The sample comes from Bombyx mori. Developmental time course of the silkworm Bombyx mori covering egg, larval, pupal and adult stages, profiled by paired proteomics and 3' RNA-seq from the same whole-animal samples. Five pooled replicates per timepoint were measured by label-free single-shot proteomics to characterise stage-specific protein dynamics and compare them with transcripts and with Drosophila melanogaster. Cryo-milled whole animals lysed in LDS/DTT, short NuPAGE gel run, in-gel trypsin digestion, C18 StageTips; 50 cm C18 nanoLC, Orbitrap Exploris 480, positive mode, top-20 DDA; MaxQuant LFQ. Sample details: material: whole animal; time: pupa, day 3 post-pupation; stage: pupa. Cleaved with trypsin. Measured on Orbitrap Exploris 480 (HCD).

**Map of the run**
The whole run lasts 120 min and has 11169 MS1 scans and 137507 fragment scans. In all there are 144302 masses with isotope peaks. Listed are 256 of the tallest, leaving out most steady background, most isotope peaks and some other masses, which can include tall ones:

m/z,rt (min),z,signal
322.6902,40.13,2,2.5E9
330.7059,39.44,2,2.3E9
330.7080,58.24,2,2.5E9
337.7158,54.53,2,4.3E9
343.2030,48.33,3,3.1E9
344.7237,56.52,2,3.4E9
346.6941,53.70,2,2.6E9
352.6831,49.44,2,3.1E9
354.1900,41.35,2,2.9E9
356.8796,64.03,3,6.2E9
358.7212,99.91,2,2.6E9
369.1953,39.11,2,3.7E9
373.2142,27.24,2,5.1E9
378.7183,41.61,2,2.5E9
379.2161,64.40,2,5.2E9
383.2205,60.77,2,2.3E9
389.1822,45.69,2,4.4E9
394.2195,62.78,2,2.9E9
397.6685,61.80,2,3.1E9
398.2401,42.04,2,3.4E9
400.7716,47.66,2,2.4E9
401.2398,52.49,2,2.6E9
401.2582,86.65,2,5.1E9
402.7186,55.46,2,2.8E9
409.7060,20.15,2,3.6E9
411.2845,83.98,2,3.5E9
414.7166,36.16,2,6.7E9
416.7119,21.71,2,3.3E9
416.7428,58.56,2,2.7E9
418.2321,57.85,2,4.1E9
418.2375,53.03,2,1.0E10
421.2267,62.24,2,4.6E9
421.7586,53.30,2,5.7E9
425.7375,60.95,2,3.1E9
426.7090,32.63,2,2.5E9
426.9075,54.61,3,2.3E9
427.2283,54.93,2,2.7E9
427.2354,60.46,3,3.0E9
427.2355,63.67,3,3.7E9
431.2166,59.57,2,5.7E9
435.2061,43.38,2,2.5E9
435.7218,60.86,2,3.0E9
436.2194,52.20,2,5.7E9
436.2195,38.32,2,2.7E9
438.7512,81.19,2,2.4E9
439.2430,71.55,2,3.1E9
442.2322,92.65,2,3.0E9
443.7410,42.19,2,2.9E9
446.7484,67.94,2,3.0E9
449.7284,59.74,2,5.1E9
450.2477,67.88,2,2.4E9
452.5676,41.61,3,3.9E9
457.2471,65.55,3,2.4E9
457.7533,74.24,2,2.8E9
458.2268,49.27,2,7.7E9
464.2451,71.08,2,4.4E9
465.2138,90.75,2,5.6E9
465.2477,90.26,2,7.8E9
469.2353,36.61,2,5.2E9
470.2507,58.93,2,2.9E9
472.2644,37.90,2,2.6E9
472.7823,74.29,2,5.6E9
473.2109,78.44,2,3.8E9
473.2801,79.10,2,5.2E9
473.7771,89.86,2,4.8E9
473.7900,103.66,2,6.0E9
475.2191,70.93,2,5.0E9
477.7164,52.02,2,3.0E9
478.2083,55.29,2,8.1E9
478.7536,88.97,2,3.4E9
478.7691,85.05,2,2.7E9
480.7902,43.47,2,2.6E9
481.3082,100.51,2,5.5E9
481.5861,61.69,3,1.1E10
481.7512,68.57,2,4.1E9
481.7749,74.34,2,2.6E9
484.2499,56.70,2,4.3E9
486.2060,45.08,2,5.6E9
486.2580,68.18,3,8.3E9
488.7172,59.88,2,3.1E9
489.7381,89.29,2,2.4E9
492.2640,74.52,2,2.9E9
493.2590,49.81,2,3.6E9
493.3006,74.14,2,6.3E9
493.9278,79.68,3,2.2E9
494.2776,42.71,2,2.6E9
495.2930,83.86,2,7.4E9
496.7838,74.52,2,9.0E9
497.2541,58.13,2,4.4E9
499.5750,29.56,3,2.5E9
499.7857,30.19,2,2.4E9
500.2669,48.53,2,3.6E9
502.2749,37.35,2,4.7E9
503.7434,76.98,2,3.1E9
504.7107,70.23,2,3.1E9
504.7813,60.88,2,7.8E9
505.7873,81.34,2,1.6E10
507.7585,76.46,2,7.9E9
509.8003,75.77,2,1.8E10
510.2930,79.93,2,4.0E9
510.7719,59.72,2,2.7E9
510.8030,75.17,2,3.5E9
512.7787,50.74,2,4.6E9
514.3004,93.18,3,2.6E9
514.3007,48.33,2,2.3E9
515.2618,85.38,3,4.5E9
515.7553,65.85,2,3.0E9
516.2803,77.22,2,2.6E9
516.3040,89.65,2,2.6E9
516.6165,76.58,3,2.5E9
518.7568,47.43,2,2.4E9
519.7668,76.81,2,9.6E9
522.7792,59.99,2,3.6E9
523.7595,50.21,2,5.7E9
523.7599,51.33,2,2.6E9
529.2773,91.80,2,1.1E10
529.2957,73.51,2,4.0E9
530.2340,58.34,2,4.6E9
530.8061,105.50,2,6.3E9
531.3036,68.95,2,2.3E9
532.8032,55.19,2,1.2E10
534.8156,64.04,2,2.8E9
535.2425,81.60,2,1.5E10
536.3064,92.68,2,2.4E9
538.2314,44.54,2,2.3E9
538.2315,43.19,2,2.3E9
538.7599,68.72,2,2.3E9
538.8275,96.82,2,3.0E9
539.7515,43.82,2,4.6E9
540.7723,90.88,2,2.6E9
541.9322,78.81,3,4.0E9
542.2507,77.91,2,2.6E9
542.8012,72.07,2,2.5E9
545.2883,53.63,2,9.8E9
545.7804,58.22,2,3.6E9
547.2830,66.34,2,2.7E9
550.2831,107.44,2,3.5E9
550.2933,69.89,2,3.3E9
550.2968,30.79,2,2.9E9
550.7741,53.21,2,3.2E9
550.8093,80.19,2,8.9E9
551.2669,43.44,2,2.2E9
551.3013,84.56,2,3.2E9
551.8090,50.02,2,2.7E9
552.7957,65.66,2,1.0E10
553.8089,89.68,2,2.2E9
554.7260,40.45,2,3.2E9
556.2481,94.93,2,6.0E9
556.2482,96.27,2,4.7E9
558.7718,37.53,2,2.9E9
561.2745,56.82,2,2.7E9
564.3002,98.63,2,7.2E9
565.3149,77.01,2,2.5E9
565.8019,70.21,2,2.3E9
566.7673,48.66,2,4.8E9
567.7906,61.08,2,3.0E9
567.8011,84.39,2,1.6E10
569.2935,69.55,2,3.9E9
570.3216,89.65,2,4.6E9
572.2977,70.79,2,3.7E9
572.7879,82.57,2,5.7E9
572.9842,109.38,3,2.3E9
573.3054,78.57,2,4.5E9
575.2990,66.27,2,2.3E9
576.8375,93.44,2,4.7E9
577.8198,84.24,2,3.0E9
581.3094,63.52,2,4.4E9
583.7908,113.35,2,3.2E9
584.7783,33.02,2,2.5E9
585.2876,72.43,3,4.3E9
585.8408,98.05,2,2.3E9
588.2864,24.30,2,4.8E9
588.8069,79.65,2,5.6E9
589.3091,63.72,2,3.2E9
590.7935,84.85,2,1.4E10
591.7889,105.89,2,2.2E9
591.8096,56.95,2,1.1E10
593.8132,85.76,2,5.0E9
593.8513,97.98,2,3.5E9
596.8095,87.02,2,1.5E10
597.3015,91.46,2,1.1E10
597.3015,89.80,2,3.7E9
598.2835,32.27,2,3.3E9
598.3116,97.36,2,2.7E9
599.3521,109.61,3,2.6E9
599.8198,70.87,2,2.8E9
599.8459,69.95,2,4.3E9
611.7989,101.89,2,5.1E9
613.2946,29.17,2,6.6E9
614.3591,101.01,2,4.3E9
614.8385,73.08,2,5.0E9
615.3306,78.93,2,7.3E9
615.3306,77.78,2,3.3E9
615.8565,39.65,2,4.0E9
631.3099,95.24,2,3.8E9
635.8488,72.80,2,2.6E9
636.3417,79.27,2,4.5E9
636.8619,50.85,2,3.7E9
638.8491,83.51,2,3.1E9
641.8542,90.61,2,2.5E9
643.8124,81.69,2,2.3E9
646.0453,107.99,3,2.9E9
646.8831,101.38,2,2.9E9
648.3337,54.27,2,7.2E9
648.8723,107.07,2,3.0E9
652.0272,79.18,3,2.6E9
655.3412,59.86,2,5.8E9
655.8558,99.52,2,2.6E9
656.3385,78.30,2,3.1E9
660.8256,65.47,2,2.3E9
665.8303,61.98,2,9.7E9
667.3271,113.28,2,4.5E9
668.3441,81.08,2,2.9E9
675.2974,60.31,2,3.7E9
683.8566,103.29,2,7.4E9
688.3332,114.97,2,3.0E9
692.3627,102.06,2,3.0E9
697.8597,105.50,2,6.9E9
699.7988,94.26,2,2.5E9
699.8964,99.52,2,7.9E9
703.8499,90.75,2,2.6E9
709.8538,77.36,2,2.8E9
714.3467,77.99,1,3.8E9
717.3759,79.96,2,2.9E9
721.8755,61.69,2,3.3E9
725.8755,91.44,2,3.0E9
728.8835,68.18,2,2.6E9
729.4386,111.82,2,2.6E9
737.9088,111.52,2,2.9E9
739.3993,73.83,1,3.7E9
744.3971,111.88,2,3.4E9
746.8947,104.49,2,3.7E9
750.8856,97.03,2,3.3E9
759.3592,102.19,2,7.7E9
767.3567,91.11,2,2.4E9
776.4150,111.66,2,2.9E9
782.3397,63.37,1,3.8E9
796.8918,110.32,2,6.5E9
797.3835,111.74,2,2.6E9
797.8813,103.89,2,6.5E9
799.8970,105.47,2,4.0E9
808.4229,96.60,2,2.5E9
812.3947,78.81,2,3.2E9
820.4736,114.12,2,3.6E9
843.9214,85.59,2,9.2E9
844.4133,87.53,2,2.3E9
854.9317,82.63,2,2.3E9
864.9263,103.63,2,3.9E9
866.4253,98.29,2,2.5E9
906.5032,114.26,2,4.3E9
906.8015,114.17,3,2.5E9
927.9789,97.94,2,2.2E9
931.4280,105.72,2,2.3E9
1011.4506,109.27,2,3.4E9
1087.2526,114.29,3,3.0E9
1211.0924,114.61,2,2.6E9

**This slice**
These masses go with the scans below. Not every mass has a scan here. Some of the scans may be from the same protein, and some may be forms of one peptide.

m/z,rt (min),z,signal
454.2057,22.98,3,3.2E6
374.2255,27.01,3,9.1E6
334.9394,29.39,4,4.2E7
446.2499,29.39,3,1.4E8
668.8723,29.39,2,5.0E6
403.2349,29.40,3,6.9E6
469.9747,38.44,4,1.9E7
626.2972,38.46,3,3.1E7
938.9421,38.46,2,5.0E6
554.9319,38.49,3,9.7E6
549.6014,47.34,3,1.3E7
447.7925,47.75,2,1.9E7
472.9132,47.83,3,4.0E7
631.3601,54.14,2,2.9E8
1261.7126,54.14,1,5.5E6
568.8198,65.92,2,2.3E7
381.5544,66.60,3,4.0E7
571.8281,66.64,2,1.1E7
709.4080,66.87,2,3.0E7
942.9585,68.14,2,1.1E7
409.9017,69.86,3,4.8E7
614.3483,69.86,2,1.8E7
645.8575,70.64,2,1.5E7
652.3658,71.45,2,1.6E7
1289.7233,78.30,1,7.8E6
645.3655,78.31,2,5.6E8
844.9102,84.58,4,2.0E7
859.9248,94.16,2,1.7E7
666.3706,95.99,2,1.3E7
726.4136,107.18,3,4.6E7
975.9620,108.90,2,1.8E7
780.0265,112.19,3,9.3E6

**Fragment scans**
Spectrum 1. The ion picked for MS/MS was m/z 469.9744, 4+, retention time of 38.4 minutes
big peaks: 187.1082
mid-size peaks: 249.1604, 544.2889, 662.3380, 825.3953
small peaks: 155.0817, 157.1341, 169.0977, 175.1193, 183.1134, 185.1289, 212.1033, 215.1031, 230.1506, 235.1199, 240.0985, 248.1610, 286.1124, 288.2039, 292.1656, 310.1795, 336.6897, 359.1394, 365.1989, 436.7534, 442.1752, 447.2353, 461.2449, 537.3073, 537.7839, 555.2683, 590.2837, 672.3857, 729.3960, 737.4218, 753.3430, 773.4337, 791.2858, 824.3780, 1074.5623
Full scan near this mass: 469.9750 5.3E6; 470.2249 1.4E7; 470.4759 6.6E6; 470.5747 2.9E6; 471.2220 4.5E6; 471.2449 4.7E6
Best candidate: N[+0.9840]VPGGM[+15.9949]TESDVTKPHYK
Est. probability: 0.90
From: Cysteine proteinase (A0A8R2C5E0)
Fragment assignments: 155.0817 [int PG]; 187.1082 [a2]; 212.1033 [int PGG]; 215.1031 [b2]; 230.1506 [int TK]; 235.1199 [int PH]; 292.1656 [y2-18]; 310.1795 [y2]; 359.1394 [int PGGM[+15.9949]]; 436.7534 [y7^2+]; 447.2353 [y3]; 537.7839 [y9^2+]; 544.2889 [y4]; 672.3857 [y5]; 773.4337 [y6]; 1074.5623 [y9]

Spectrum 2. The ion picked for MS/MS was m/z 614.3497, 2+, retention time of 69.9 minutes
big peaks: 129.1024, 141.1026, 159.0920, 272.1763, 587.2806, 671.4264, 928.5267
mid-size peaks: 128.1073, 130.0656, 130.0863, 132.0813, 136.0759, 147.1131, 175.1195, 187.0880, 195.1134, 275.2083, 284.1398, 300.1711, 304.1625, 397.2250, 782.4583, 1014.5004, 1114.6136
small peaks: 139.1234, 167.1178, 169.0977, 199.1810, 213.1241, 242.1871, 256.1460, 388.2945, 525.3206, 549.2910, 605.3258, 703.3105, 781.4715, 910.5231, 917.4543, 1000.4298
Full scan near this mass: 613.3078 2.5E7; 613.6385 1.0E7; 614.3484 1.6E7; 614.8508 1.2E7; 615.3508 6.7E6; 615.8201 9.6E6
Best candidate: IWEQPWLKK
Est. probability: 0.99
From: Cysteine proteinase (A0A8R2C5E0)
Fragment assignments: 129.1024 [y1-18]; 130.0863 [y1-17]; 147.1131 [y1]; 159.0920 [imm W]; 272.1763 [a2]; 275.2083 [y2]; 300.1711 [b2]; 388.2945 [y3]; 397.2250 [int PWL]; 525.3206 [int PWLK]; 549.2910 [y8-17^2+]; 671.4264 [y5]; 782.4583 [y6-17]; 910.5231 [y7-18]; 928.5267 [y7]; 1114.6136 [y8]

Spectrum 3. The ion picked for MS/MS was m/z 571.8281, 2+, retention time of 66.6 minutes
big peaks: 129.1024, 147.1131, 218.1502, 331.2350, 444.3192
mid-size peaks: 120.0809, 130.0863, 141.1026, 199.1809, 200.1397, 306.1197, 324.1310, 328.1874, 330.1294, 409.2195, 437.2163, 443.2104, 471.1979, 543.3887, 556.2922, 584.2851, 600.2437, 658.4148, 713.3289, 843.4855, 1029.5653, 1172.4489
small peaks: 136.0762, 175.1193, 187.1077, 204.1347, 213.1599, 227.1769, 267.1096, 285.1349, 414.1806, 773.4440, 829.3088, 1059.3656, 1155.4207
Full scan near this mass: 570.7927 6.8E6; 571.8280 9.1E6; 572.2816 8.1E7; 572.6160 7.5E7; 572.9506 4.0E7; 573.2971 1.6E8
Best candidate: IWSRPWLGK
Est. probability: 0.99
From: Cysteine proteinase (A0A8R2C5E0)
Fragment assignments: 129.1024 [y1-18]; 130.0863 [y1-17]; 147.1131 [y1]; 187.1077 [y2-17]; 204.1347 [y2]; 843.4855 [y7]; 1029.5653 [y8]
Probable co-eluting peptide: LGEHFENDDDVIIAK, charge 3, m/z 572.28; its peaks: 218.1502 [y2]; 331.2350 [y3]; 437.2163 [b4]; 444.3192 [y4]; 543.3887 [y5]; 584.2851 [b5]; 658.4148 [y6]; 713.3289 [b6]; 773.4440 [y7]; 1172.4489 [b10]

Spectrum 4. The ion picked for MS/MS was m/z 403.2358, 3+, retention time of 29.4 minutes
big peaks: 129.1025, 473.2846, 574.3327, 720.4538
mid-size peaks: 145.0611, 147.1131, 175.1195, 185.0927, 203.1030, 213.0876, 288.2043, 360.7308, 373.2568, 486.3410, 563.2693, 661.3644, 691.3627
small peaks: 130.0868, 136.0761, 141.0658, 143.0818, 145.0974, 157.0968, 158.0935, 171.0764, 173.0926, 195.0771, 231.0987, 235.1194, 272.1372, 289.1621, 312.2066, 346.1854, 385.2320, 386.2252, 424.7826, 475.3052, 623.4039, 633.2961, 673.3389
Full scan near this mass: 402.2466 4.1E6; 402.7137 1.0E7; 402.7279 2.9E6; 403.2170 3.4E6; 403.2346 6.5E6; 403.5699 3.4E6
Best candidate: SGNTKPHIVVR
Est. probability: 0.99
From: Cysteine proteinase (A0A8R2C5E0)
Fragment assignments: 145.0611 [b2]; 158.0935 [y1-17]; 175.1195 [y1]; 312.2066 [y5^2+]; 360.7308 [y6^2+]; 373.2568 [y3]; 424.7826 [y7^2+]; 475.3052 [y8^2+]; 486.3410 [y4]; 623.4039 [y5]; 720.4538 [y6]

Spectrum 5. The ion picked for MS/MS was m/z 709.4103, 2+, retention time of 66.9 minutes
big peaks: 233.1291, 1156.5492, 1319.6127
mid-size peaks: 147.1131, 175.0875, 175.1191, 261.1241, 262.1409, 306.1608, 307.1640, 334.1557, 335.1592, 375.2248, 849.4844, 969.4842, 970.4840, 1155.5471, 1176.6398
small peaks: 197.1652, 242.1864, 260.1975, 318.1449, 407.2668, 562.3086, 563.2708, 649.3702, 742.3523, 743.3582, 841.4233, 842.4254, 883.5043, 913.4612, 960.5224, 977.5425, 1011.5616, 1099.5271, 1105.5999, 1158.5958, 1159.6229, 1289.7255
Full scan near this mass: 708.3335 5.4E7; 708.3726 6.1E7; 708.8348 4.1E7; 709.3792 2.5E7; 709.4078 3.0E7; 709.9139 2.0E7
Best candidate: KLAQQSLNQFLK
Est. probability: 0.99
From: Cysteine proteinase (A0A8R2C5E0)
Fragment assignments: 147.1131 [y1]; 242.1864 [b2]; 260.1975 [y2]; 407.2668 [y3]; 649.3702 [y5]; 849.4844 [y7]; 883.5043 [b8]; 960.5224 [y8-17]; 977.5425 [y8]; 1011.5616 [b9]; 1105.5999 [y9]; 1159.6229 [y10-17]; 1176.6398 [y10]; 1289.7255 [y11]

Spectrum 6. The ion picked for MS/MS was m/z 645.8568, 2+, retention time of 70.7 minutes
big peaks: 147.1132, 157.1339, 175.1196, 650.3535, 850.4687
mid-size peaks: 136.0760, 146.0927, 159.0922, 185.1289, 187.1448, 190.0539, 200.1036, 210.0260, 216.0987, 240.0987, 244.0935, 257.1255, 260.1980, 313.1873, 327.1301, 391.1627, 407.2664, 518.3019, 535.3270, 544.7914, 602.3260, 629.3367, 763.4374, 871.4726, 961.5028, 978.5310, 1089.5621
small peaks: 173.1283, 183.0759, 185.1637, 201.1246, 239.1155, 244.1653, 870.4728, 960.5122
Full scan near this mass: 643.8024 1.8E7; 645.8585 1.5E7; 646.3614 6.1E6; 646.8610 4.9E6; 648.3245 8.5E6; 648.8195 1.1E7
Relative to scan 5, this peptide measures about 127.11 Da lighter. Recurring here: scan 5's y1, y2 and y3.
Best candidate: LAQQSLN[+0.9840]QFLK
Est. probability: 0.98
From: Cysteine proteinase (A0A8R2C5E0)
Fragment assignments: 147.1132 [y1]; 157.1339 [a2]; 173.1283 [int SL-28]; 185.1289 [b2]; 200.1036 [int AQ]; 201.1246 [int SL]; 216.0987 [int QS]; 244.0935 [int N[+0.9840]Q]; 257.1255 [int QQ]; 260.1980 [y2]; 313.1873 [b3]; 391.1627 [int N[+0.9840]QF]; 407.2664 [y3]; 518.3019 [y4-17]; 535.3270 [y4]; 544.7914 [y9-18^2+]; 650.3535 [y5]; 763.4374 [y6]; 850.4687 [y7]; 960.5122 [y8-18]; 961.5028 [y8-17]; 978.5310 [y8]; 1089.5621 [y9-17]

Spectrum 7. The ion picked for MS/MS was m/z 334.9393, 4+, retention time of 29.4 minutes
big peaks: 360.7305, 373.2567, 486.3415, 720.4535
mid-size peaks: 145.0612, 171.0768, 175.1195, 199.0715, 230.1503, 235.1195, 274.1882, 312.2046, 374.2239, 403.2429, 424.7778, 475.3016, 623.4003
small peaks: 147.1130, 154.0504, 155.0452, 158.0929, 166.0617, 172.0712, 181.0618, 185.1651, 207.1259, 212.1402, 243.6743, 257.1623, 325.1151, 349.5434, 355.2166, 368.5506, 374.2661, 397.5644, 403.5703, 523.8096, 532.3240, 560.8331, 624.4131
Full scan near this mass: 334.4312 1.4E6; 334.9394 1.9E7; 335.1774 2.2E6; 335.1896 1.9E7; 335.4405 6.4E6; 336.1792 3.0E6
Relative to scan 4, this peptide measures about 129.04 Da heavier. The two peak together, so the shorter may have broken off the longer in the ion source. The peaks in common include scan 4's y3, y4, y5, y5^2+, y6, y6^2+, y7^2+ and y8^2+.
Best candidate: ESGNTKPHIVVR
Est. probability: 0.99
From: Cysteine proteinase (A0A8R2C5E0)
Fragment assignments: 145.0612 [int SG]; 158.0929 [y1-17]; 172.0712 [int GN]; 175.1195 [y1]; 199.0715 [b2-18]; 207.1259 [int PH-28]; 212.1402 [int TK-18]; 230.1503 [int TK]; 235.1195 [int PH]; 243.6743 [y4^2+]; 257.1623 [y2-17]; 274.1882 [y2]; 312.2046 [y5^2+]; 355.2166 [y9^3+]; 360.7305 [y6^2+]; 373.2567 [y3]; 374.2239 [y10^3+]; 424.7778 [y7^2+]; 475.3016 [y8^2+]; 486.3415 [y4]; 523.8096 [y9-17^2+]; 532.3240 [y9^2+]; 560.8331 [y10^2+]; 623.4003 [y5]; 720.4535 [y6]

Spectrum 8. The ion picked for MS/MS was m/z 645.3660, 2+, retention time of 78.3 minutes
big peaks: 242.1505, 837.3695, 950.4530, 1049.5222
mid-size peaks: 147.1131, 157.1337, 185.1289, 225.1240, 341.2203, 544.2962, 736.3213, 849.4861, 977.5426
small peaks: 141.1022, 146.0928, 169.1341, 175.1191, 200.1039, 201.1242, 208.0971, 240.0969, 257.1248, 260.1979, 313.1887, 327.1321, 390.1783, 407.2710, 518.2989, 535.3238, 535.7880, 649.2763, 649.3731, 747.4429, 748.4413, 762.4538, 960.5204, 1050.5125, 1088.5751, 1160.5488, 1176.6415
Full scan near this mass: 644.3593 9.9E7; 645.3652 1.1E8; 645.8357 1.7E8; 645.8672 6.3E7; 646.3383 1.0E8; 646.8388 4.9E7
Relative to scan 6, the neutral mass is about 0.98 Da lighter. Shared peaks include scan 6's b2, b3, y1, y2, y3 and y4. Shifted by that mass: that scan's y5 to 649.3731, y6 to 762.4538, y7 to 849.4861, y8 to 977.5426.
Best candidate: LAQQSLNQFLK
Est. probability: 0.99
From: Cysteine proteinase (A0A8R2C5E0)
Fragment assignments: 147.1131 [y1]; 157.1337 [a2]; 185.1289 [b2]; 260.1979 [y2]; 313.1887 [b3]; 390.1783 [int NQF]; 407.2710 [y3]; 518.2989 [y4-17]; 535.3238 [y4]; 544.2962 [y9-18^2+]; 649.3731 [y5]; 762.4538 [y6]; 849.4861 [y7]; 960.5204 [y8-17]; 977.5426 [y8]; 1088.5751 [y9-17]; 1176.6415 [y10]
Probable co-eluting peptide: LQVLTSGWAC[+57.0215]R, charge 2, m/z 645.84; its peaks: 175.1191 [y1]; 242.1505 [b2]; 341.2203 [b3]; 736.3213 [y6]; 837.3695 [y7]; 950.4530 [y8]; 1049.5222 [y9]

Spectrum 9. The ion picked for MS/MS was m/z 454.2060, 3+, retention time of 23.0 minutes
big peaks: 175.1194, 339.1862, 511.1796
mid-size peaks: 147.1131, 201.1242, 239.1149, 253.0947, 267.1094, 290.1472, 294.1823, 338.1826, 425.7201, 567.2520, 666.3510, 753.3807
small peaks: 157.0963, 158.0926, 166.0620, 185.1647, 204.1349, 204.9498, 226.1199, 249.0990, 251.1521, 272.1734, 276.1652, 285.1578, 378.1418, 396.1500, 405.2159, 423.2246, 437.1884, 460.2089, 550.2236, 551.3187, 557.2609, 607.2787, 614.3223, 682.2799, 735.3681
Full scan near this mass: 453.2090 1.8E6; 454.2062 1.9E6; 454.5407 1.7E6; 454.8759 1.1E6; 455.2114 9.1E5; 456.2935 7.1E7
Best candidate: HEEDPSDKEFK
Est. probability: 0.99
From: Cysteine proteinase (A0A8R2C5E0)
Fragment assignments: 147.1131 [y1]; 239.1149 [a2]; 249.0990 [b2-18]; 267.1094 [b2]; 276.1652 [y4^2+]; 294.1823 [y2]; 378.1418 [b3-18]; 396.1500 [b3]; 405.2159 [y3-18]; 423.2246 [y3]; 425.7201 [y7^2+]; 511.1796 [b4]; 551.3187 [y4]; 557.2609 [int PSDKE]; 666.3510 [y5]; 735.3681 [y6-18]; 753.3807 [y6]

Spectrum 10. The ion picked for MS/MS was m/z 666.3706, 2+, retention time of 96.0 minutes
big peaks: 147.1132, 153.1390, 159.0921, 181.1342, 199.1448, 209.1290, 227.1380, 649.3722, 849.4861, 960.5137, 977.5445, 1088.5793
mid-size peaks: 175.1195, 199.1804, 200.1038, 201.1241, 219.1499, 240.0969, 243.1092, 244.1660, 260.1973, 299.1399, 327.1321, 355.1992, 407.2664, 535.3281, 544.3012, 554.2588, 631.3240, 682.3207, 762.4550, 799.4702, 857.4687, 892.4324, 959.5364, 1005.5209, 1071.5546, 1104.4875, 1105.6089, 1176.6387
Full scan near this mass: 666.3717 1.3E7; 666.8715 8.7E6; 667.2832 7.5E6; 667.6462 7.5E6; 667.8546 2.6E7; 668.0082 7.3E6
Compared with scan 8, this peptide measures about 42.01 Da heavier. The peaks in common include scan 8's y2, y3, y4, y5, y6, y7, y8 and y10. Shifted by that mass: that scan's b2 to 227.1380, b3 to 355.1992.
Best candidate: [+42.0106]-LAQQSLNQFLK
Est. probability: 0.85
From: Cysteine proteinase (A0A8R2C5E0)
Fragment assignments: 147.1132 [y1]; 199.1448 [a2]; 200.1038 [int AQ]; 201.1241 [int SL]; 209.1290 [b2-18]; 227.1380 [b2]; 243.1092 [int NQ]; 260.1973 [y2]; 355.1992 [b3]; 407.2664 [y3]; 535.3281 [y4]; 544.3012 [y9-18^2+]; 649.3722 [y5]; 762.4550 [y6]; 849.4861 [y7]; 959.5364 [y8-18]; 960.5137 [y8-17]; 977.5445 [y8]; 1088.5793 [y9-17]; 1105.6089 [y9]; 1176.6387 [y10]

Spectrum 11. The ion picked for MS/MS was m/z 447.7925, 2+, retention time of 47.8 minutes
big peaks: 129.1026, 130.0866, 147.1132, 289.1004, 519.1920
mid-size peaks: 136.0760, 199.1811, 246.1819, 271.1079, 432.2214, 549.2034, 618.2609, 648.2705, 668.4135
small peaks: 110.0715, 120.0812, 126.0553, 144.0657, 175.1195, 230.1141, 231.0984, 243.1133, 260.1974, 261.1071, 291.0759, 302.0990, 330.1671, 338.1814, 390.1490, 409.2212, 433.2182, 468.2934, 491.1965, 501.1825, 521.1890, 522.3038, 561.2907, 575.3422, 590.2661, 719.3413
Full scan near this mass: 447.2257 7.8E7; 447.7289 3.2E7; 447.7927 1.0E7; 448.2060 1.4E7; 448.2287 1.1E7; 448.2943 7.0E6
Best candidate: LITVHAIK
Est. probability: 0.75
From: Cysteine proteinase (A0A8R2C5E0), if the peptide is right
Fragment assignments: 110.0715 [imm H]; 129.1026 [y1-18]; 130.0866 [y1-17]; 147.1132 [y1]; 199.1811 [a2]; 260.1974 [y2]; 338.1814 [int TVH]; 409.2212 [int TVHA]; 468.2934 [y4]; 668.4135 [y6]

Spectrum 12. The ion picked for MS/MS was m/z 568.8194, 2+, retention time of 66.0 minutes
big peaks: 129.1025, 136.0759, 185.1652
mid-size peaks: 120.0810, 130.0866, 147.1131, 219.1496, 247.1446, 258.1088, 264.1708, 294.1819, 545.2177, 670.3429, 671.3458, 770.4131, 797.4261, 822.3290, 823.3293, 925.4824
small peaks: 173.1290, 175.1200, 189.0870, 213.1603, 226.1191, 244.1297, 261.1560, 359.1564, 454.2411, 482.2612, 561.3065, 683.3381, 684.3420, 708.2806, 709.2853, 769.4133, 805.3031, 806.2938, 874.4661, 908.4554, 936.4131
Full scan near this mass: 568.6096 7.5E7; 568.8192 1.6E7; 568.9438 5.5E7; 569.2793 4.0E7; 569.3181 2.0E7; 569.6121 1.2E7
Best candidate: VIQINSFSTK
Est. probability: 0.90
From: Cysteine proteinase (A0A8R2C5E0)
Fragment assignments: 120.0810 [imm F]; 129.1025 [y1-18]; 130.0866 [y1-17]; 147.1131 [y1]; 185.1652 [a2]; 213.1603 [b2]; 482.2612 [y4]; 683.3381 [y6]
Probable co-eluting peptide: KDGDEYNLVTSSTFK, charge 3, m/z 568.61; its peaks: 244.1297 [b2]; 294.1819 [y2]; 545.2177 [b5]; 670.3429 [y6]; 708.2806 [b6]; 769.4133 [y7]; 822.3290 [b7]

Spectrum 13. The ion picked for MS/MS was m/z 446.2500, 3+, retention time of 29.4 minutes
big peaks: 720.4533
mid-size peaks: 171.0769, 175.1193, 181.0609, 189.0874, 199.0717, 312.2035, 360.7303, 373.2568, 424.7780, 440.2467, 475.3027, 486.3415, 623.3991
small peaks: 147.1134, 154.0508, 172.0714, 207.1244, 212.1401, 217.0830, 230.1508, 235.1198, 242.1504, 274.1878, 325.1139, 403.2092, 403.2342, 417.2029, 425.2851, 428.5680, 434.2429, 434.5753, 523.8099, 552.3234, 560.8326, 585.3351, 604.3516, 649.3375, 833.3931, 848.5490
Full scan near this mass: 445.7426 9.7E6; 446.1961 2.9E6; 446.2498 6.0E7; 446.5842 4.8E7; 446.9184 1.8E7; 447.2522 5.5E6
Same neutral mass as scan 7, at another charge and at about the same time. The peaks in common include scan 7's y4, y5, y5^2+, y6, y6^2+, y7^2+, y8^2+ and y10^2+.
Best candidate: ESGNTKPHIVVR
Est. probability: 0.99
From: Cysteine proteinase (A0A8R2C5E0)
Fragment assignments: 172.0714 [int GN]; 175.1193 [y1]; 189.0874 [a2]; 199.0717 [b2-18]; 207.1244 [int PH-28]; 212.1401 [int TK-18]; 217.0830 [b2]; 230.1508 [int TK]; 235.1198 [int PH]; 274.1878 [y2]; 312.2035 [y5^2+]; 360.7303 [y6^2+]; 373.2568 [y3]; 403.2342 [y11^3+]; 417.2029 [b8-18^2+]; 424.7780 [y7^2+]; 440.2467 [precursor-18^3+]; 475.3027 [y8^2+]; 486.3415 [y4]; 523.8099 [y9-17^2+]; 552.3234 [y10-17^2+]; 560.8326 [y10^2+]; 604.3516 [y11^2+]; 623.3991 [y5]; 720.4533 [y6]; 833.3931 [b8-18]; 848.5490 [y7]

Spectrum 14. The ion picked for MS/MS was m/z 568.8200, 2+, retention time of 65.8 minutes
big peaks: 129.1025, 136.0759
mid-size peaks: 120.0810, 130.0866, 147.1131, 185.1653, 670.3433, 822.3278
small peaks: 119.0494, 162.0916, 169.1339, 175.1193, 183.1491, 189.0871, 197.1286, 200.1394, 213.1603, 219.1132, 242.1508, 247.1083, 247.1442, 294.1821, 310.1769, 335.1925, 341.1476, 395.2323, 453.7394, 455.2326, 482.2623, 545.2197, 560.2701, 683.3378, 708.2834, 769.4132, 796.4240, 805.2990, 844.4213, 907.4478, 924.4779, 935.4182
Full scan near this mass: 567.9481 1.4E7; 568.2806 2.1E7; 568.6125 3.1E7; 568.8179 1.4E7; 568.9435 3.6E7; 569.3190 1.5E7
Same precursor as scan 12 and at about the same time. Shared peaks include scan 12's b2, y1, y4 and y6.
Best candidate: VIQINSFSTK
Est. probability: 0.99
From: Cysteine proteinase (A0A8R2C5E0)
Fragment assignments: 120.0810 [imm F]; 129.1025 [y1-18]; 130.0866 [y1-17]; 147.1131 [y1]; 185.1653 [a2]; 213.1603 [b2]; 335.1925 [y3]; 453.7394 [y8-18^2+]; 482.2623 [y4]; 683.3378 [y6]; 796.4240 [y7]; 907.4478 [y8-17]; 924.4779 [y8]
Probable co-eluting peptide: KDGDEYNLVTSSTFK, charge 3, m/z 568.61; its peaks: 294.1821 [y2]; 395.2323 [y3]; 545.2197 [b5]; 670.3433 [y6]; 708.2834 [b6]; 769.4132 [y7]; 822.3278 [b7]; 935.4182 [b8]

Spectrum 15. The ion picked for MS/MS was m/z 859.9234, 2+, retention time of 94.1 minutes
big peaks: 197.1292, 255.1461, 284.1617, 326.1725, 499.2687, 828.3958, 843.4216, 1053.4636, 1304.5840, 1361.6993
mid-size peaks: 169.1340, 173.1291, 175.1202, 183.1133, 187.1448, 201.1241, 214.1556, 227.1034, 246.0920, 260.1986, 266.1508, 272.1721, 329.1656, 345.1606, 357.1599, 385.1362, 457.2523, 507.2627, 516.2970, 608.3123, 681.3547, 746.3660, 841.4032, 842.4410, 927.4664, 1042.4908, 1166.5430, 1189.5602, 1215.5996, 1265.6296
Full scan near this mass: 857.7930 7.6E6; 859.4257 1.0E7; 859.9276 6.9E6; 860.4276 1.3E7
Best candidate: VTTIDFDVGYTSC[+57.0215]LK
Est. probability: 0.99
From: Cysteine proteinase (A0A8R2C5E0)
Fragment assignments: 173.1291 [a2]; 183.1133 [b2-18]; 201.1241 [b2]; 260.1986 [y2]; 284.1617 [b3-18]; 507.2627 [y4]; 608.3123 [y5]; 828.3958 [y7]; 927.4664 [y8]; 1042.4908 [y9]; 1189.5602 [y10]; 1304.5840 [y11]

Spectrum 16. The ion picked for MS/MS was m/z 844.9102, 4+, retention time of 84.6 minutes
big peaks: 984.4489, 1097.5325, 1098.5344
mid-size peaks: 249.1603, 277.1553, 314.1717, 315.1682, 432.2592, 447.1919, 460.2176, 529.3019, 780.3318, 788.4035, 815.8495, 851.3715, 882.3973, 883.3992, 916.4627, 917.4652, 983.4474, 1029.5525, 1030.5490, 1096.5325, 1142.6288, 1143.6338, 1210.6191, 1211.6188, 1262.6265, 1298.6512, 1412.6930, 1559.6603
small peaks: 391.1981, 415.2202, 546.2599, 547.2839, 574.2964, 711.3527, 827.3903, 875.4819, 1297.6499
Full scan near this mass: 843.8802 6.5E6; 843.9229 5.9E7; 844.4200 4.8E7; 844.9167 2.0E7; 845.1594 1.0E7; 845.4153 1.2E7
Best candidate: VTTQVVSGTVTQLDFVAAPTGEESHYQC[+57.0215]HSK
Est. probability: 0.60
From: Cysteine proteinase (A0A8R2C5E0), if the peptide is right
Fragment assignments: 529.3019 [b5]; 780.3318 [y13^2+]; 815.8495 [y14^2+]; 851.3715 [y15^2+]; 1559.6603 [y13]
Probable co-eluting peptide: LYNSILTGDYDSAVR, charge 2, m/z 843.93; its peaks: 277.1553 [b2]; 391.1981 [b3]; 432.2592 [y4]; 547.2839 [y5]; 882.3973 [y8]; 983.4474 [y9]; 1096.5325 [y10]

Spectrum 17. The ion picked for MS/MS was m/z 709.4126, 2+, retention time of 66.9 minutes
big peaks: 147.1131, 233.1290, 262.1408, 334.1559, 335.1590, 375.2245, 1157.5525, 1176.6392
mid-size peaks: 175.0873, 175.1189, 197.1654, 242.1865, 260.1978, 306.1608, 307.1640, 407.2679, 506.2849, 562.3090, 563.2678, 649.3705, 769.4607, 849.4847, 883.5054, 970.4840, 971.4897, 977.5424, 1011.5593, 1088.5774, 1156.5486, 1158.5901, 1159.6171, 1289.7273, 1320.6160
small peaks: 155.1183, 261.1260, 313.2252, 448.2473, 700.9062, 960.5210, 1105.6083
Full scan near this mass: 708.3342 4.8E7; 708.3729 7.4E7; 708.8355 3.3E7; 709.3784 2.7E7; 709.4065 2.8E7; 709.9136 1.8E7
Same precursor as scan 5 and at about the same time. Shared peaks include scan 5's y2, y3, y5, y7, y8, y9, y10 and y11.
Best candidate: KLAQQSLNQFLK
Est. probability: 0.99
From: Cysteine proteinase (A0A8R2C5E0)
Fragment assignments: 147.1131 [y1]; 242.1865 [b2]; 260.1978 [y2]; 313.2252 [b3]; 407.2679 [y3]; 506.2849 [b9^2+]; 649.3705 [y5]; 700.9062 [precursor-17^2+]; 769.4607 [b7]; 849.4847 [y7]; 883.5054 [b8]; 960.5210 [y8-17]; 977.5424 [y8]; 1011.5593 [b9]; 1088.5774 [y9-17]; 1105.6083 [y9]; 1159.6171 [y10-17]; 1176.6392 [y10]; 1289.7273 [y11]

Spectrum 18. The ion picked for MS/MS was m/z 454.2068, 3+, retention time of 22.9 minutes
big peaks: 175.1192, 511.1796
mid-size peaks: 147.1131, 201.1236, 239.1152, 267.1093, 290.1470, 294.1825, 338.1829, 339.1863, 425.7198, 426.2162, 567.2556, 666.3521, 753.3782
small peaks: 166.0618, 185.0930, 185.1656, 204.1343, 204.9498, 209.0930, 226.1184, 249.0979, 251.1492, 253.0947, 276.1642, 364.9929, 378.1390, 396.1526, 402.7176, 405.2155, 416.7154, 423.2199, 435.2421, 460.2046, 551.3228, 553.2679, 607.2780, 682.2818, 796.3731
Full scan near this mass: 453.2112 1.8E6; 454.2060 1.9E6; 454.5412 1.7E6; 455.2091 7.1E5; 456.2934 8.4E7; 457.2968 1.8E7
The same precursor as scan 9 and at about the same time. The peaks in common include that scan's y1, y2, y3, y4, y4^2+, y5, y6 and y7^2+.
Best candidate: HEEDPSDKEFK
Est. probability: 0.99
From: Cysteine proteinase (A0A8R2C5E0)
Fragment assignments: 147.1131 [y1]; 185.0930 [int PS]; 239.1152 [a2]; 249.0979 [b2-18]; 267.1093 [b2]; 276.1642 [y4^2+]; 294.1825 [y2]; 378.1390 [b3-18]; 396.1526 [b3]; 405.2155 [y3-18]; 416.7154 [y7-18^2+]; 423.2199 [y3]; 425.7198 [y7^2+]; 460.2046 [int SDKE]; 511.1796 [b4]; 551.3228 [y4]; 666.3521 [y5]; 753.3782 [y6]

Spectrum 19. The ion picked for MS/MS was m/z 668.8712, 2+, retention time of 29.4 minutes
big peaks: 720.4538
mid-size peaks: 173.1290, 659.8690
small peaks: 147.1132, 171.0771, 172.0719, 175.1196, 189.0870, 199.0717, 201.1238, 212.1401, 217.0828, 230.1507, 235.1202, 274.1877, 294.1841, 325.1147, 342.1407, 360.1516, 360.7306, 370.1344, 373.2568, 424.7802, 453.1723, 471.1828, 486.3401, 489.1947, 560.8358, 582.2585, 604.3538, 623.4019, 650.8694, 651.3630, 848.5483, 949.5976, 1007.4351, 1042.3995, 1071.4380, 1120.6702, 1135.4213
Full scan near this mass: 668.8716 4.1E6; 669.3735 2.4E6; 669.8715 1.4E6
Same neutral mass as scan 7, at another charge and at about the same time. The peaks in common include that scan's y2, y3, y4, y5, y6, y6^2+, y7^2+ and y10^2+.
Best candidate: ESGNTKPHIVVR
Est. probability: 0.99
From: Cysteine proteinase (A0A8R2C5E0)
Fragment assignments: 172.0719 [int GN]; 175.1196 [y1]; 189.0870 [a2]; 199.0717 [b2-18]; 212.1401 [int TK-18]; 217.0828 [b2]; 230.1507 [int TK]; 235.1202 [int PH]; 274.1877 [y2]; 360.1516 [int SGNT]; 360.7306 [y6^2+]; 370.1344 [b4-18]; 373.2568 [y3]; 424.7802 [y7^2+]; 471.1828 [b5-18]; 486.3401 [y4]; 489.1947 [b5]; 560.8358 [y10^2+]; 604.3538 [y11^2+]; 623.4019 [y5]; 659.8690 [precursor-18^2+]; 720.4538 [y6]; 848.5483 [y7]; 949.5976 [y8]; 1120.6702 [y10]

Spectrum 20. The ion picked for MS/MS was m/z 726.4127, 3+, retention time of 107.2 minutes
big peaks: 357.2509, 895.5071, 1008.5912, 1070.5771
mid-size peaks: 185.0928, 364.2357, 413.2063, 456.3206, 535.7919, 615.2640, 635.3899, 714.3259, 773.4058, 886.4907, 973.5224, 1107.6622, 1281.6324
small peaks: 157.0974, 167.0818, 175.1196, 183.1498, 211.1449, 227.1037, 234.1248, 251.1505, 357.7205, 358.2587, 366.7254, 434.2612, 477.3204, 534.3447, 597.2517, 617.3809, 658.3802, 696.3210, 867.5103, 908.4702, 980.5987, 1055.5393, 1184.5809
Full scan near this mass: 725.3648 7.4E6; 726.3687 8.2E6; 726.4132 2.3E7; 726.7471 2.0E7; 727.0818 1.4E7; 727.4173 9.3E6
Best candidate: LIHLGTPYLVPSLDSDVPIK
Est. probability: 0.99
From: Cysteine proteinase (A0A8R2C5E0)
Fragment assignments: 157.0974 [int PS-28]; 167.0818 [int PS-18]; 183.1498 [int PI-28]; 185.0928 [int PS]; 211.1449 [int PI]; 251.1505 [int IH]; 357.2509 [y3]; 357.7205 [b7-18^2+]; 364.2357 [b3]; 366.7254 [b7^2+]; 413.2063 [int PSLD]; 456.3206 [y4]; 477.3204 [b4]; 534.3447 [b5]; 535.7919 [y10^2+]; 615.2640 [int PSLDSD]; 617.3809 [b6-18]; 635.3899 [b6]; 658.3802 [y6]; 773.4058 [y7]; 867.5103 [a8]; 886.4907 [y8]; 895.5071 [b8]; 973.5224 [y9]; 980.5987 [a9]; 1008.5912 [b9]; 1070.5771 [y10]; 1107.6622 [b10]

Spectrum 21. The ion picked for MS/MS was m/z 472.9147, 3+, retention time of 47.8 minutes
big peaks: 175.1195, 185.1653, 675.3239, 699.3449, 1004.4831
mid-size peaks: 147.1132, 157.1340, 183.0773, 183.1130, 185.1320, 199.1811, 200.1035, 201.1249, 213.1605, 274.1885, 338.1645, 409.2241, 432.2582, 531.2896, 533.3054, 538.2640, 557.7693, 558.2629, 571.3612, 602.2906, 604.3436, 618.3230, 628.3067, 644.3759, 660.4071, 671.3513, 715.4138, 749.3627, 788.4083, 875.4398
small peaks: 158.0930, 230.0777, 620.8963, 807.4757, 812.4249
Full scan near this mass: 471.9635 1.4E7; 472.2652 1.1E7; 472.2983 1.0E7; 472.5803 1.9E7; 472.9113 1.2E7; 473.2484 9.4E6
Best candidate: VLAQESLHEYAR via the M+1 peak
Est. probability: 0.99
From: Cysteine proteinase (A0A8R2C5E0)
Fragment assignments: 158.0930 [y1-17]; 175.1195 [y1]; 183.1130 [int SL-18]; 185.1653 [a2]; 200.1035 [int AQ]; 201.1249 [int SL]; 213.1605 [b2]; 338.1645 [y5^2+]; 409.2241 [y3]; 538.2640 [y4]; 557.7693 [y9-18^2+]; 558.2629 [y9-17^2+]; 602.2906 [y10^2+]; 675.3239 [y5]; 788.4083 [y6]; 875.4398 [y7]; 1004.4831 [y8]

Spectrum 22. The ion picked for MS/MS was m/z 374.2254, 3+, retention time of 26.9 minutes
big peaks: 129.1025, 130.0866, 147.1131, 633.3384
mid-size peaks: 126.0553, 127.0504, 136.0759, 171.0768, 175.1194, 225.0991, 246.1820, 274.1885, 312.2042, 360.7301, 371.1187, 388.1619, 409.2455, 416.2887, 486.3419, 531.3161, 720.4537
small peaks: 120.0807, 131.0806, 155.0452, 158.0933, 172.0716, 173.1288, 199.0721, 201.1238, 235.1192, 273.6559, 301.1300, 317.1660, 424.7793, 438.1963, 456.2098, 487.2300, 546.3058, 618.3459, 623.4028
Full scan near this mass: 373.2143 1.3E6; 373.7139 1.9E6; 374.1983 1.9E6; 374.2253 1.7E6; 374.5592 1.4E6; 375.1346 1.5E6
Against scan 4, this peptide measures about 87.03 Da lighter. The peaks in common include that scan's y1, y4, y5, y5^2+, y6, y6^2+ and y7^2+.
Best candidate: GNTKPHIVVR
Est. probability: 0.99
From: Cysteine proteinase (A0A8R2C5E0)
Fragment assignments: 155.0452 [b2-17]; 158.0933 [y1-17]; 172.0716 [b2]; 175.1194 [y1]; 274.1885 [y2]; 312.2042 [y5^2+]; 360.7301 [y6^2+]; 424.7793 [y7^2+]; 486.3419 [y4]; 623.4028 [y5]; 720.4537 [y6]

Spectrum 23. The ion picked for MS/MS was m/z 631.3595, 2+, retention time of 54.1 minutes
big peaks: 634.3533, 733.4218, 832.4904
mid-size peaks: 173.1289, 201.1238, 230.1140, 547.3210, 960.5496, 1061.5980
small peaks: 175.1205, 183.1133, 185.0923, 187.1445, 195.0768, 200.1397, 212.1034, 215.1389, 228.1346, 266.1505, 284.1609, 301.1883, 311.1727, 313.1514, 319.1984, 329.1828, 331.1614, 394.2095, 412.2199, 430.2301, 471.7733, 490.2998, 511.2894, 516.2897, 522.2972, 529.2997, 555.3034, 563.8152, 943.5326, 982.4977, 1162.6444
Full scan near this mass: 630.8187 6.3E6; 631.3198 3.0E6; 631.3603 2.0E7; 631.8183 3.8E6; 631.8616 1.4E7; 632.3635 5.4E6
Best candidate: VTTQVVSGTLTR
Est. probability: 0.99
From: Cysteine proteinase (A0A8R2C5E0)
Fragment assignments: 173.1289 [a2]; 175.1205 [y1]; 183.1133 [b2-18]; 187.1445 [int TL-28]; 200.1397 [int QV-28]; 201.1238 [b2]; 212.1034 [int TQ-18]; 215.1389 [int TL]; 228.1346 [int QV]; 230.1140 [int TQ]; 284.1609 [b3-18]; 311.1727 [int TQV-18]; 313.1514 [int TTQ-18]; 329.1828 [int TQV]; 331.1614 [int TTQ]; 412.2199 [b4-18]; 430.2301 [b4]; 471.7733 [y9-18^2+]; 490.2998 [y4]; 511.2894 [b5-18]; 522.2972 [y10-18^2+]; 529.2997 [b5]; 547.3210 [y5]; 634.3533 [y6]; 733.4218 [y7]; 832.4904 [y8]; 960.5496 [y9]; 1061.5980 [y10]; 1162.6444 [y11]

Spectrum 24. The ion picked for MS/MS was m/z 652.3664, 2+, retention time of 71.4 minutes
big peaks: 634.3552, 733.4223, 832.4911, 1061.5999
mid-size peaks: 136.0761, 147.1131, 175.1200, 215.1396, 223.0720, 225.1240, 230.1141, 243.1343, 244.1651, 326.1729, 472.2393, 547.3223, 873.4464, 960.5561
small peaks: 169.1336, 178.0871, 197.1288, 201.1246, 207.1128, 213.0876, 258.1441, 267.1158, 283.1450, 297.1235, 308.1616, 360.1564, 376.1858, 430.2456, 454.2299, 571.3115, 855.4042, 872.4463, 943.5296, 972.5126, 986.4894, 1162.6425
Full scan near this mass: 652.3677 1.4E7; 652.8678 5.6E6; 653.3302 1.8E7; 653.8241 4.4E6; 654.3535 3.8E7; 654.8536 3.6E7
Compared with scan 23, the neutral mass is about 42.01 Da heavier. Shared peaks include scan 23's y1, y5, y6, y7, y8, y9, y10 and y11. Shifted by that mass: scan 23's b2 to 243.1343, b4 to 472.2393, b5 to 571.3115.
Best candidate: [+42.0106]-VTTQVVSGTLTR
Est. probability: 0.85
From: Cysteine proteinase (A0A8R2C5E0)
Fragment assignments: 175.1200 [y1]; 215.1396 [a2]; 225.1240 [b2-18]; 230.1141 [int TQ]; 243.1343 [b2]; 326.1729 [b3-18]; 454.2299 [b4-18]; 472.2393 [b4]; 547.3223 [y5]; 571.3115 [b5]; 634.3552 [y6]; 733.4223 [y7]; 832.4911 [y8]; 943.5296 [y9-17]; 960.5561 [y9]; 1061.5999 [y10]; 1162.6425 [y11]

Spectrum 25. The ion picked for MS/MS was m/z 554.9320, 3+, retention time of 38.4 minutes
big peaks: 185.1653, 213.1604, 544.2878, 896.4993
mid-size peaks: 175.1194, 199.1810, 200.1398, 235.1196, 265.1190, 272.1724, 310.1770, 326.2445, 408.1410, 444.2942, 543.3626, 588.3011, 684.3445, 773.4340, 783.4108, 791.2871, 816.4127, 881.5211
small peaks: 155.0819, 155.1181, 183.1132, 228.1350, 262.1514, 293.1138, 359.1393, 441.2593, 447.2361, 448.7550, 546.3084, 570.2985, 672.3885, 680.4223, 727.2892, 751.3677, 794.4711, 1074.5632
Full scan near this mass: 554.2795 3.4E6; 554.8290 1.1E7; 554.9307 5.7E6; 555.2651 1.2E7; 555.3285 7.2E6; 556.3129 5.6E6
Compared with scan 1, this peptide measures about 214.09 Da lighter. The peaks in common include that scan's y2, y3, y4, y5, y6 and y9.
Best candidate: PGGM[+15.9949]TESDVTKPHYK
Est. probability: 0.90
Close rivals: P[+15.9949]GGMTESDVTKPHYK, 0.10
The peaks do not settle the modification site.
From: Cysteine proteinase (A0A8R2C5E0)
Fragment assignments for the first candidate: 155.0819 [b2]; 310.1770 [y2]; 359.1393 [b4]; 447.2361 [y3]; 544.2878 [y4]; 672.3885 [y5]; 727.2892 [b8-64]; 773.4340 [y6]; 791.2871 [b8]; 1074.5632 [y9]

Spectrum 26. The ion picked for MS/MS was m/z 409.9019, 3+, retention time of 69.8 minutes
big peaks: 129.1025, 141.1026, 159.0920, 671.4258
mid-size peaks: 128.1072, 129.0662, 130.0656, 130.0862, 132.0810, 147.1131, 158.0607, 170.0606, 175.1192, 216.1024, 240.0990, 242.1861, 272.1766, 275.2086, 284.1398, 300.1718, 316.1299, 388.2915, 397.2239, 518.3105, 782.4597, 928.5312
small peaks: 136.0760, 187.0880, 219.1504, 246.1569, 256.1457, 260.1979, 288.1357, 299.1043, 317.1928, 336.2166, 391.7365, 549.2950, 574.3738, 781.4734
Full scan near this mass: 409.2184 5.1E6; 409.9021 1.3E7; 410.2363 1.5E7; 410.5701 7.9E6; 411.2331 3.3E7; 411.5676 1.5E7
The same neutral mass as scan 2, in a different charge state and at about the same time. Shared peaks include that scan's b2, y1, y2, y3, y5 and y7.
Best candidate: IWEQPWLKK
Est. probability: 0.99
From: Cysteine proteinase (A0A8R2C5E0)
Fragment assignments: 129.1025 [y1-18]; 130.0862 [y1-17]; 147.1131 [y1]; 159.0920 [imm W]; 242.1861 [int LK]; 256.1457 [int PW-28]; 272.1766 [a2]; 275.2086 [y2]; 284.1398 [int PW]; 288.1357 [int WE-28]; 300.1718 [b2]; 316.1299 [int WE]; 336.2166 [y5^2+]; 388.2915 [y3]; 391.7365 [y6-17^2+]; 397.2239 [int PWL]; 549.2950 [y8-17^2+]; 574.3738 [y4]; 671.4258 [y5]; 782.4597 [y6-17]; 928.5312 [y7]

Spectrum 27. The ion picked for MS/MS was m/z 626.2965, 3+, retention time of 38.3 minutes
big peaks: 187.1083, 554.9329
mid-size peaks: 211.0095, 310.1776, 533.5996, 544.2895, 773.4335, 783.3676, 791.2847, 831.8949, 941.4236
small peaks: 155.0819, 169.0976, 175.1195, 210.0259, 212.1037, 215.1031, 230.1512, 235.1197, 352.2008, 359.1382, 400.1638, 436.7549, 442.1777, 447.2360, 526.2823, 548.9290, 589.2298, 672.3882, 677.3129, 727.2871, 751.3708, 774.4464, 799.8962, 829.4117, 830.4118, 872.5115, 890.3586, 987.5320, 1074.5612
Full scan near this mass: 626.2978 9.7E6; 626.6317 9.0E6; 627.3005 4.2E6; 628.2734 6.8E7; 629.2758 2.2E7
The same neutral mass as scan 1, at another charge and at about the same time. Recurring here: scan 1's b2, y2, y3, y4, y5, y6, y7^2+ and y9.
Best candidate: N[+0.9840]VPGGM[+15.9949]TESDVTKPHYK
Est. probability: 0.90
From: Cysteine proteinase (A0A8R2C5E0)
Fragment assignments: 155.0819 [int PG]; 187.1083 [a2]; 212.1037 [int PGG]; 215.1031 [b2]; 230.1512 [int TK]; 235.1197 [int PH]; 310.1776 [y2]; 359.1382 [int PGGM[+15.9949]]; 436.7549 [y7^2+]; 447.2360 [y3]; 526.2823 [y4-18]; 544.2895 [y4]; 554.9329 [y15^3+]; 589.2298 [int PGGM[+15.9949]TE]; 672.3882 [y5]; 751.3708 [y14-64^2+]; 773.4335 [y6]; 783.3676 [y14^2+]; 799.8962 [y15-64^2+]; 831.8949 [y15^2+]; 890.3586 [b9]; 987.5320 [y8]; 1074.5612 [y9]

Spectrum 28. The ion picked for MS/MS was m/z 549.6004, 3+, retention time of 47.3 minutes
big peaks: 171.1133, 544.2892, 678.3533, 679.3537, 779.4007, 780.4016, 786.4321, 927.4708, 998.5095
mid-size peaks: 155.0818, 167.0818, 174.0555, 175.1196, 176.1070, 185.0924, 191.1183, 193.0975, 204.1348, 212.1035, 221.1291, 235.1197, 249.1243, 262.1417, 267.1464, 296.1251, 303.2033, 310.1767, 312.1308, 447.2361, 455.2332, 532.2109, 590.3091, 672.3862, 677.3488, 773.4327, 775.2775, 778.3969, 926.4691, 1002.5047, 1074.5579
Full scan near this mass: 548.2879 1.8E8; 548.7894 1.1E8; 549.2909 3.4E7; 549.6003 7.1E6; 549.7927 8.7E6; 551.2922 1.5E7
Compared with scan 25, the neutral mass is about 15.99 Da lighter. The peaks in common include scan 25's b2, y2, y3, y4, y5, y6 and y9.
Best candidate: PGGMTESDVTKPHYK
Est. probability: 0.99
From: Cysteine proteinase (A0A8R2C5E0)
Fragment assignments: 155.0818 [b2]; 212.1035 [b3]; 310.1767 [y2]; 447.2361 [y3]; 544.2892 [y4]; 672.3862 [y5]; 773.4327 [y6]; 1074.5579 [y9]

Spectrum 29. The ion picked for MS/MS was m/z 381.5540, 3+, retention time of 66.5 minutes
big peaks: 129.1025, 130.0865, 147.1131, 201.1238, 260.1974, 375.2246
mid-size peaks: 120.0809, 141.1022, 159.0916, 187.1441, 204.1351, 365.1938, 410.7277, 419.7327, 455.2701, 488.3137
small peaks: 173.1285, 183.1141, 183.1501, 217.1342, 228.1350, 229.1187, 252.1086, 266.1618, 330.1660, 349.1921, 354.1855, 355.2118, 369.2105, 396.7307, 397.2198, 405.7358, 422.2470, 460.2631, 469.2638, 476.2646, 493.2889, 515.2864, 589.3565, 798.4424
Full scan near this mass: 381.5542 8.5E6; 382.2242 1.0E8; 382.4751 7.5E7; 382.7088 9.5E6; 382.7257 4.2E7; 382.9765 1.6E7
Best candidate: IWSRPWLGK
Est. probability: 0.98
From: Cysteine proteinase (A0A8R2C5E0)
Fragment assignments: 129.1025 [y1-18]; 130.0865 [y1-17]; 147.1131 [y1]; 159.0916 [imm W]; 204.1351 [y2]; 422.2470 [y7^2+]; 515.2864 [y8^2+]
Probable co-eluting peptide: LNHKPFTVTIDIK, charge 4, m/z 382.22; its peaks: 228.1350 [b2]; 260.1974 [y2]; 365.1938 [b3]; 375.2246 [y3]; 493.2889 [b4]; 589.3565 [y5]

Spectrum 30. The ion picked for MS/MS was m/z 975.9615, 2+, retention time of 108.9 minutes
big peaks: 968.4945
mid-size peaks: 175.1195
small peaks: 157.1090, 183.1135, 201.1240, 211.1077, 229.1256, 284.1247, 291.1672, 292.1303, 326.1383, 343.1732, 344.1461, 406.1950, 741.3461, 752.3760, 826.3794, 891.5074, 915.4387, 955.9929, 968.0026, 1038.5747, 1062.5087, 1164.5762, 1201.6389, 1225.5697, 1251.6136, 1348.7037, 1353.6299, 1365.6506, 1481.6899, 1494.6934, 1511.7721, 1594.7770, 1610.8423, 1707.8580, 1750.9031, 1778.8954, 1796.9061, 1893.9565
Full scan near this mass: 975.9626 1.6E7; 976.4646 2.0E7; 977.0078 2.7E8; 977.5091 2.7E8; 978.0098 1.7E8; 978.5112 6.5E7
Best candidate: EVDIENSPLQC[+57.0215]FLDGSK
Est. probability: 0.99
From: Cysteine proteinase (A0A8R2C5E0)
Fragment assignments: 201.1240 [a2]; 211.1077 [b2-18]; 291.1672 [y3]; 326.1383 [b3-18]; 344.1461 [b3]; 406.1950 [y4]; 826.3794 [y7]; 1164.5762 [y10]; 1251.6136 [y11]; 1365.6506 [y12]; 1494.6934 [y13]

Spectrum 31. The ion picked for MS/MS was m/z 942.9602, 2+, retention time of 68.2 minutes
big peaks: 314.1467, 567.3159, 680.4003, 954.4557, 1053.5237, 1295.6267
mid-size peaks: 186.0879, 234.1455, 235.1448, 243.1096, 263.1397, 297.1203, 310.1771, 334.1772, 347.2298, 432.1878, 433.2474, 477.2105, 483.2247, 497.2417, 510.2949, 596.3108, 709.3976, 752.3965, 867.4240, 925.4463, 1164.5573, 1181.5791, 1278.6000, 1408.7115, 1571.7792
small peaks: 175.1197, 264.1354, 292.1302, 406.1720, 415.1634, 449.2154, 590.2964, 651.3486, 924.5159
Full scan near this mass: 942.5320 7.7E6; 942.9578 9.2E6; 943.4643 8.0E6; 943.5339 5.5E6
Best candidate: ANQYLNQVSDTNNLYK
Est. probability: 0.99
From: Cysteine proteinase (A0A8R2C5E0)
Fragment assignments: 186.0879 [b2]; 243.1096 [int NQ]; 264.1354 [int QY-28]; 292.1302 [int QY]; 297.1203 [b3-17]; 310.1771 [y2]; 314.1467 [b3]; 406.1720 [int NQY]; 449.2154 [a4]; 477.2105 [b4]; 590.2964 [b5]; 651.3486 [y5]; 752.3965 [y6]; 867.4240 [y7]; 954.4557 [y8]; 1053.5237 [y9]; 1164.5573 [y10-17]; 1181.5791 [y10]; 1278.6000 [y11-17]; 1295.6267 [y11]; 1408.7115 [y12]; 1571.7792 [y13]

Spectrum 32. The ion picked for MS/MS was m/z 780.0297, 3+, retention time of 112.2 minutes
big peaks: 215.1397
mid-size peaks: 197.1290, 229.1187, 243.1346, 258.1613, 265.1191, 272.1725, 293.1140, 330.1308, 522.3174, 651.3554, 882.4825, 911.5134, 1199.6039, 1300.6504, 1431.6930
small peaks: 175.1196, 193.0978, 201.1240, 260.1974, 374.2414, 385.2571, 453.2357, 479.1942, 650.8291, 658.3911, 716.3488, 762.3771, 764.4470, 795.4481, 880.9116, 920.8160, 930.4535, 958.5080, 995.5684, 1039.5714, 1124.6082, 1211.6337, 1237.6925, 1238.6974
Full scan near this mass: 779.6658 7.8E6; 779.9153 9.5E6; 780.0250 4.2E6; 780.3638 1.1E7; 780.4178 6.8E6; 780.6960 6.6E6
Best candidate: YEWVDDVMTC[+57.0215]QFLEHLPR
Est. probability: 0.99
From: Cysteine proteinase (A0A8R2C5E0)
Fragment assignments: 175.1196 [y1]; 265.1191 [a2]; 272.1725 [y2]; 293.1140 [b2]; 330.1308 [int VDD]; 385.2571 [y3]; 479.1942 [b3]; 522.3174 [y4]; 650.8291 [y10^2+]; 651.3554 [y5]; 716.3488 [y11^2+]; 764.4470 [y6]; 880.9116 [y14^2+]; 911.5134 [y7]; 930.4535 [y15^2+]; 1039.5714 [y8]; 1199.6039 [y9]; 1300.6504 [y10]; 1431.6930 [y11]
Probable co-eluting peptide: EIIDLEAHLEKTENEILELSHNAVNLK, charge 4, m/z 779.42; its peaks: 243.1346 [b2]; 260.1974 [y2]; 374.2414 [y3]; 658.3911 [y6]; 795.4481 [y7]; 882.4825 [y8]; 995.5684 [y9]; 1124.6082 [y10]; 1237.6925 [y11]

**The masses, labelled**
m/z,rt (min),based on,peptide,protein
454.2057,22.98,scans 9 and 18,HEEDPSDKEFK,Cysteine proteinase (A0A8R2C5E0)
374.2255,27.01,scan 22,GNTKPHIVVR,Cysteine proteinase (A0A8R2C5E0)
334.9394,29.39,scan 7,ESGNTKPHIVVR,Cysteine proteinase (A0A8R2C5E0)
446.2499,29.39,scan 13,ESGNTKPHIVVR,Cysteine proteinase (A0A8R2C5E0)
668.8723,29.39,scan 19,ESGNTKPHIVVR,Cysteine proteinase (A0A8R2C5E0)
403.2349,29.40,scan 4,SGNTKPHIVVR,Cysteine proteinase (A0A8R2C5E0)
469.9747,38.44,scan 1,N[+0.9840]VPGGM[+15.9949]TESDVTKPHYK,Cysteine proteinase (A0A8R2C5E0)
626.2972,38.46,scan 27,N[+0.9840]VPGGM[+15.9949]TESDVTKPHYK,Cysteine proteinase (A0A8R2C5E0)
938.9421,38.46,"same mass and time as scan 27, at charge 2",N[+0.9840]VPGGM[+15.9949]TESDVTKPHYK,Cysteine proteinase (A0A8R2C5E0)
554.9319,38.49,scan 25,PGGM[+15.9949]TESDVTKPHYK (site uncertain),Cysteine proteinase (A0A8R2C5E0)
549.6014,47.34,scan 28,PGGMTESDVTKPHYK,Cysteine proteinase (A0A8R2C5E0)
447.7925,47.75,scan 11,LITVHAIK (uncertain),"Cysteine proteinase (A0A8R2C5E0), if the peptide is right"
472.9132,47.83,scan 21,VLAQESLHEYAR via the M+1 peak,Cysteine proteinase (A0A8R2C5E0)
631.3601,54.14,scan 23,VTTQVVSGTLTR,Cysteine proteinase (A0A8R2C5E0)
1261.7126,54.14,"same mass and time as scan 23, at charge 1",VTTQVVSGTLTR,Cysteine proteinase (A0A8R2C5E0)
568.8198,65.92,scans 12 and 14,VIQINSFSTK,Cysteine proteinase (A0A8R2C5E0)
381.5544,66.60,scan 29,IWSRPWLGK,Cysteine proteinase (A0A8R2C5E0)
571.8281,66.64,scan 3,IWSRPWLGK,Cysteine proteinase (A0A8R2C5E0)
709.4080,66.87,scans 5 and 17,KLAQQSLNQFLK,Cysteine proteinase (A0A8R2C5E0)
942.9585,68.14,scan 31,ANQYLNQVSDTNNLYK,Cysteine proteinase (A0A8R2C5E0)
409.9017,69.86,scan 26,IWEQPWLKK,Cysteine proteinase (A0A8R2C5E0)
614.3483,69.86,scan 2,IWEQPWLKK,Cysteine proteinase (A0A8R2C5E0)
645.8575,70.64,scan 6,LAQQSLN[+0.9840]QFLK,Cysteine proteinase (A0A8R2C5E0)
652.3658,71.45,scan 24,[+42.0106]-VTTQVVSGTLTR,Cysteine proteinase (A0A8R2C5E0)
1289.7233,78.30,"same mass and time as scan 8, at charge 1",LAQQSLNQFLK,Cysteine proteinase (A0A8R2C5E0)
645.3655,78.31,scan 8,LAQQSLNQFLK,Cysteine proteinase (A0A8R2C5E0)
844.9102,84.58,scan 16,VTTQVVSGTVTQLDFVAAPTGEESHYQC[+57.0215]HSK (uncertain),"Cysteine proteinase (A0A8R2C5E0), if the peptide is right"
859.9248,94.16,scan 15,VTTIDFDVGYTSC[+57.0215]LK,Cysteine proteinase (A0A8R2C5E0)
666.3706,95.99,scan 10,[+42.0106]-LAQQSLNQFLK,Cysteine proteinase (A0A8R2C5E0)
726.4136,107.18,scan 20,LIHLGTPYLVPSLDSDVPIK,Cysteine proteinase (A0A8R2C5E0)
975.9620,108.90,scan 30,EVDIENSPLQC[+57.0215]FLDGSK,Cysteine proteinase (A0A8R2C5E0)
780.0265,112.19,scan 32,YEWVDDVMTC[+57.0215]QFLEHLPR,Cysteine proteinase (A0A8R2C5E0)

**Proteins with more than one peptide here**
- Scans 1, 2, 3, 4, 5, 6, 7, 8, 9, 10, 12, 13, 14, 15, 17, 18, 19, 20, 21, 22, 23, 24, 25, 26, 27, 28, 29, 30, 31 and 32: 18 peptides of Cysteine proteinase (A0A8R2C5E0). These scans cover residues 899-921, 925-936, 956-964, 981-1009, 1118-1140, 1202-1210, 1250-1265, 1373-1392, 1405-1421, 1494-1503 and 1509-1541 of its 1999 residues. Scans 11 and 16 may belong here too.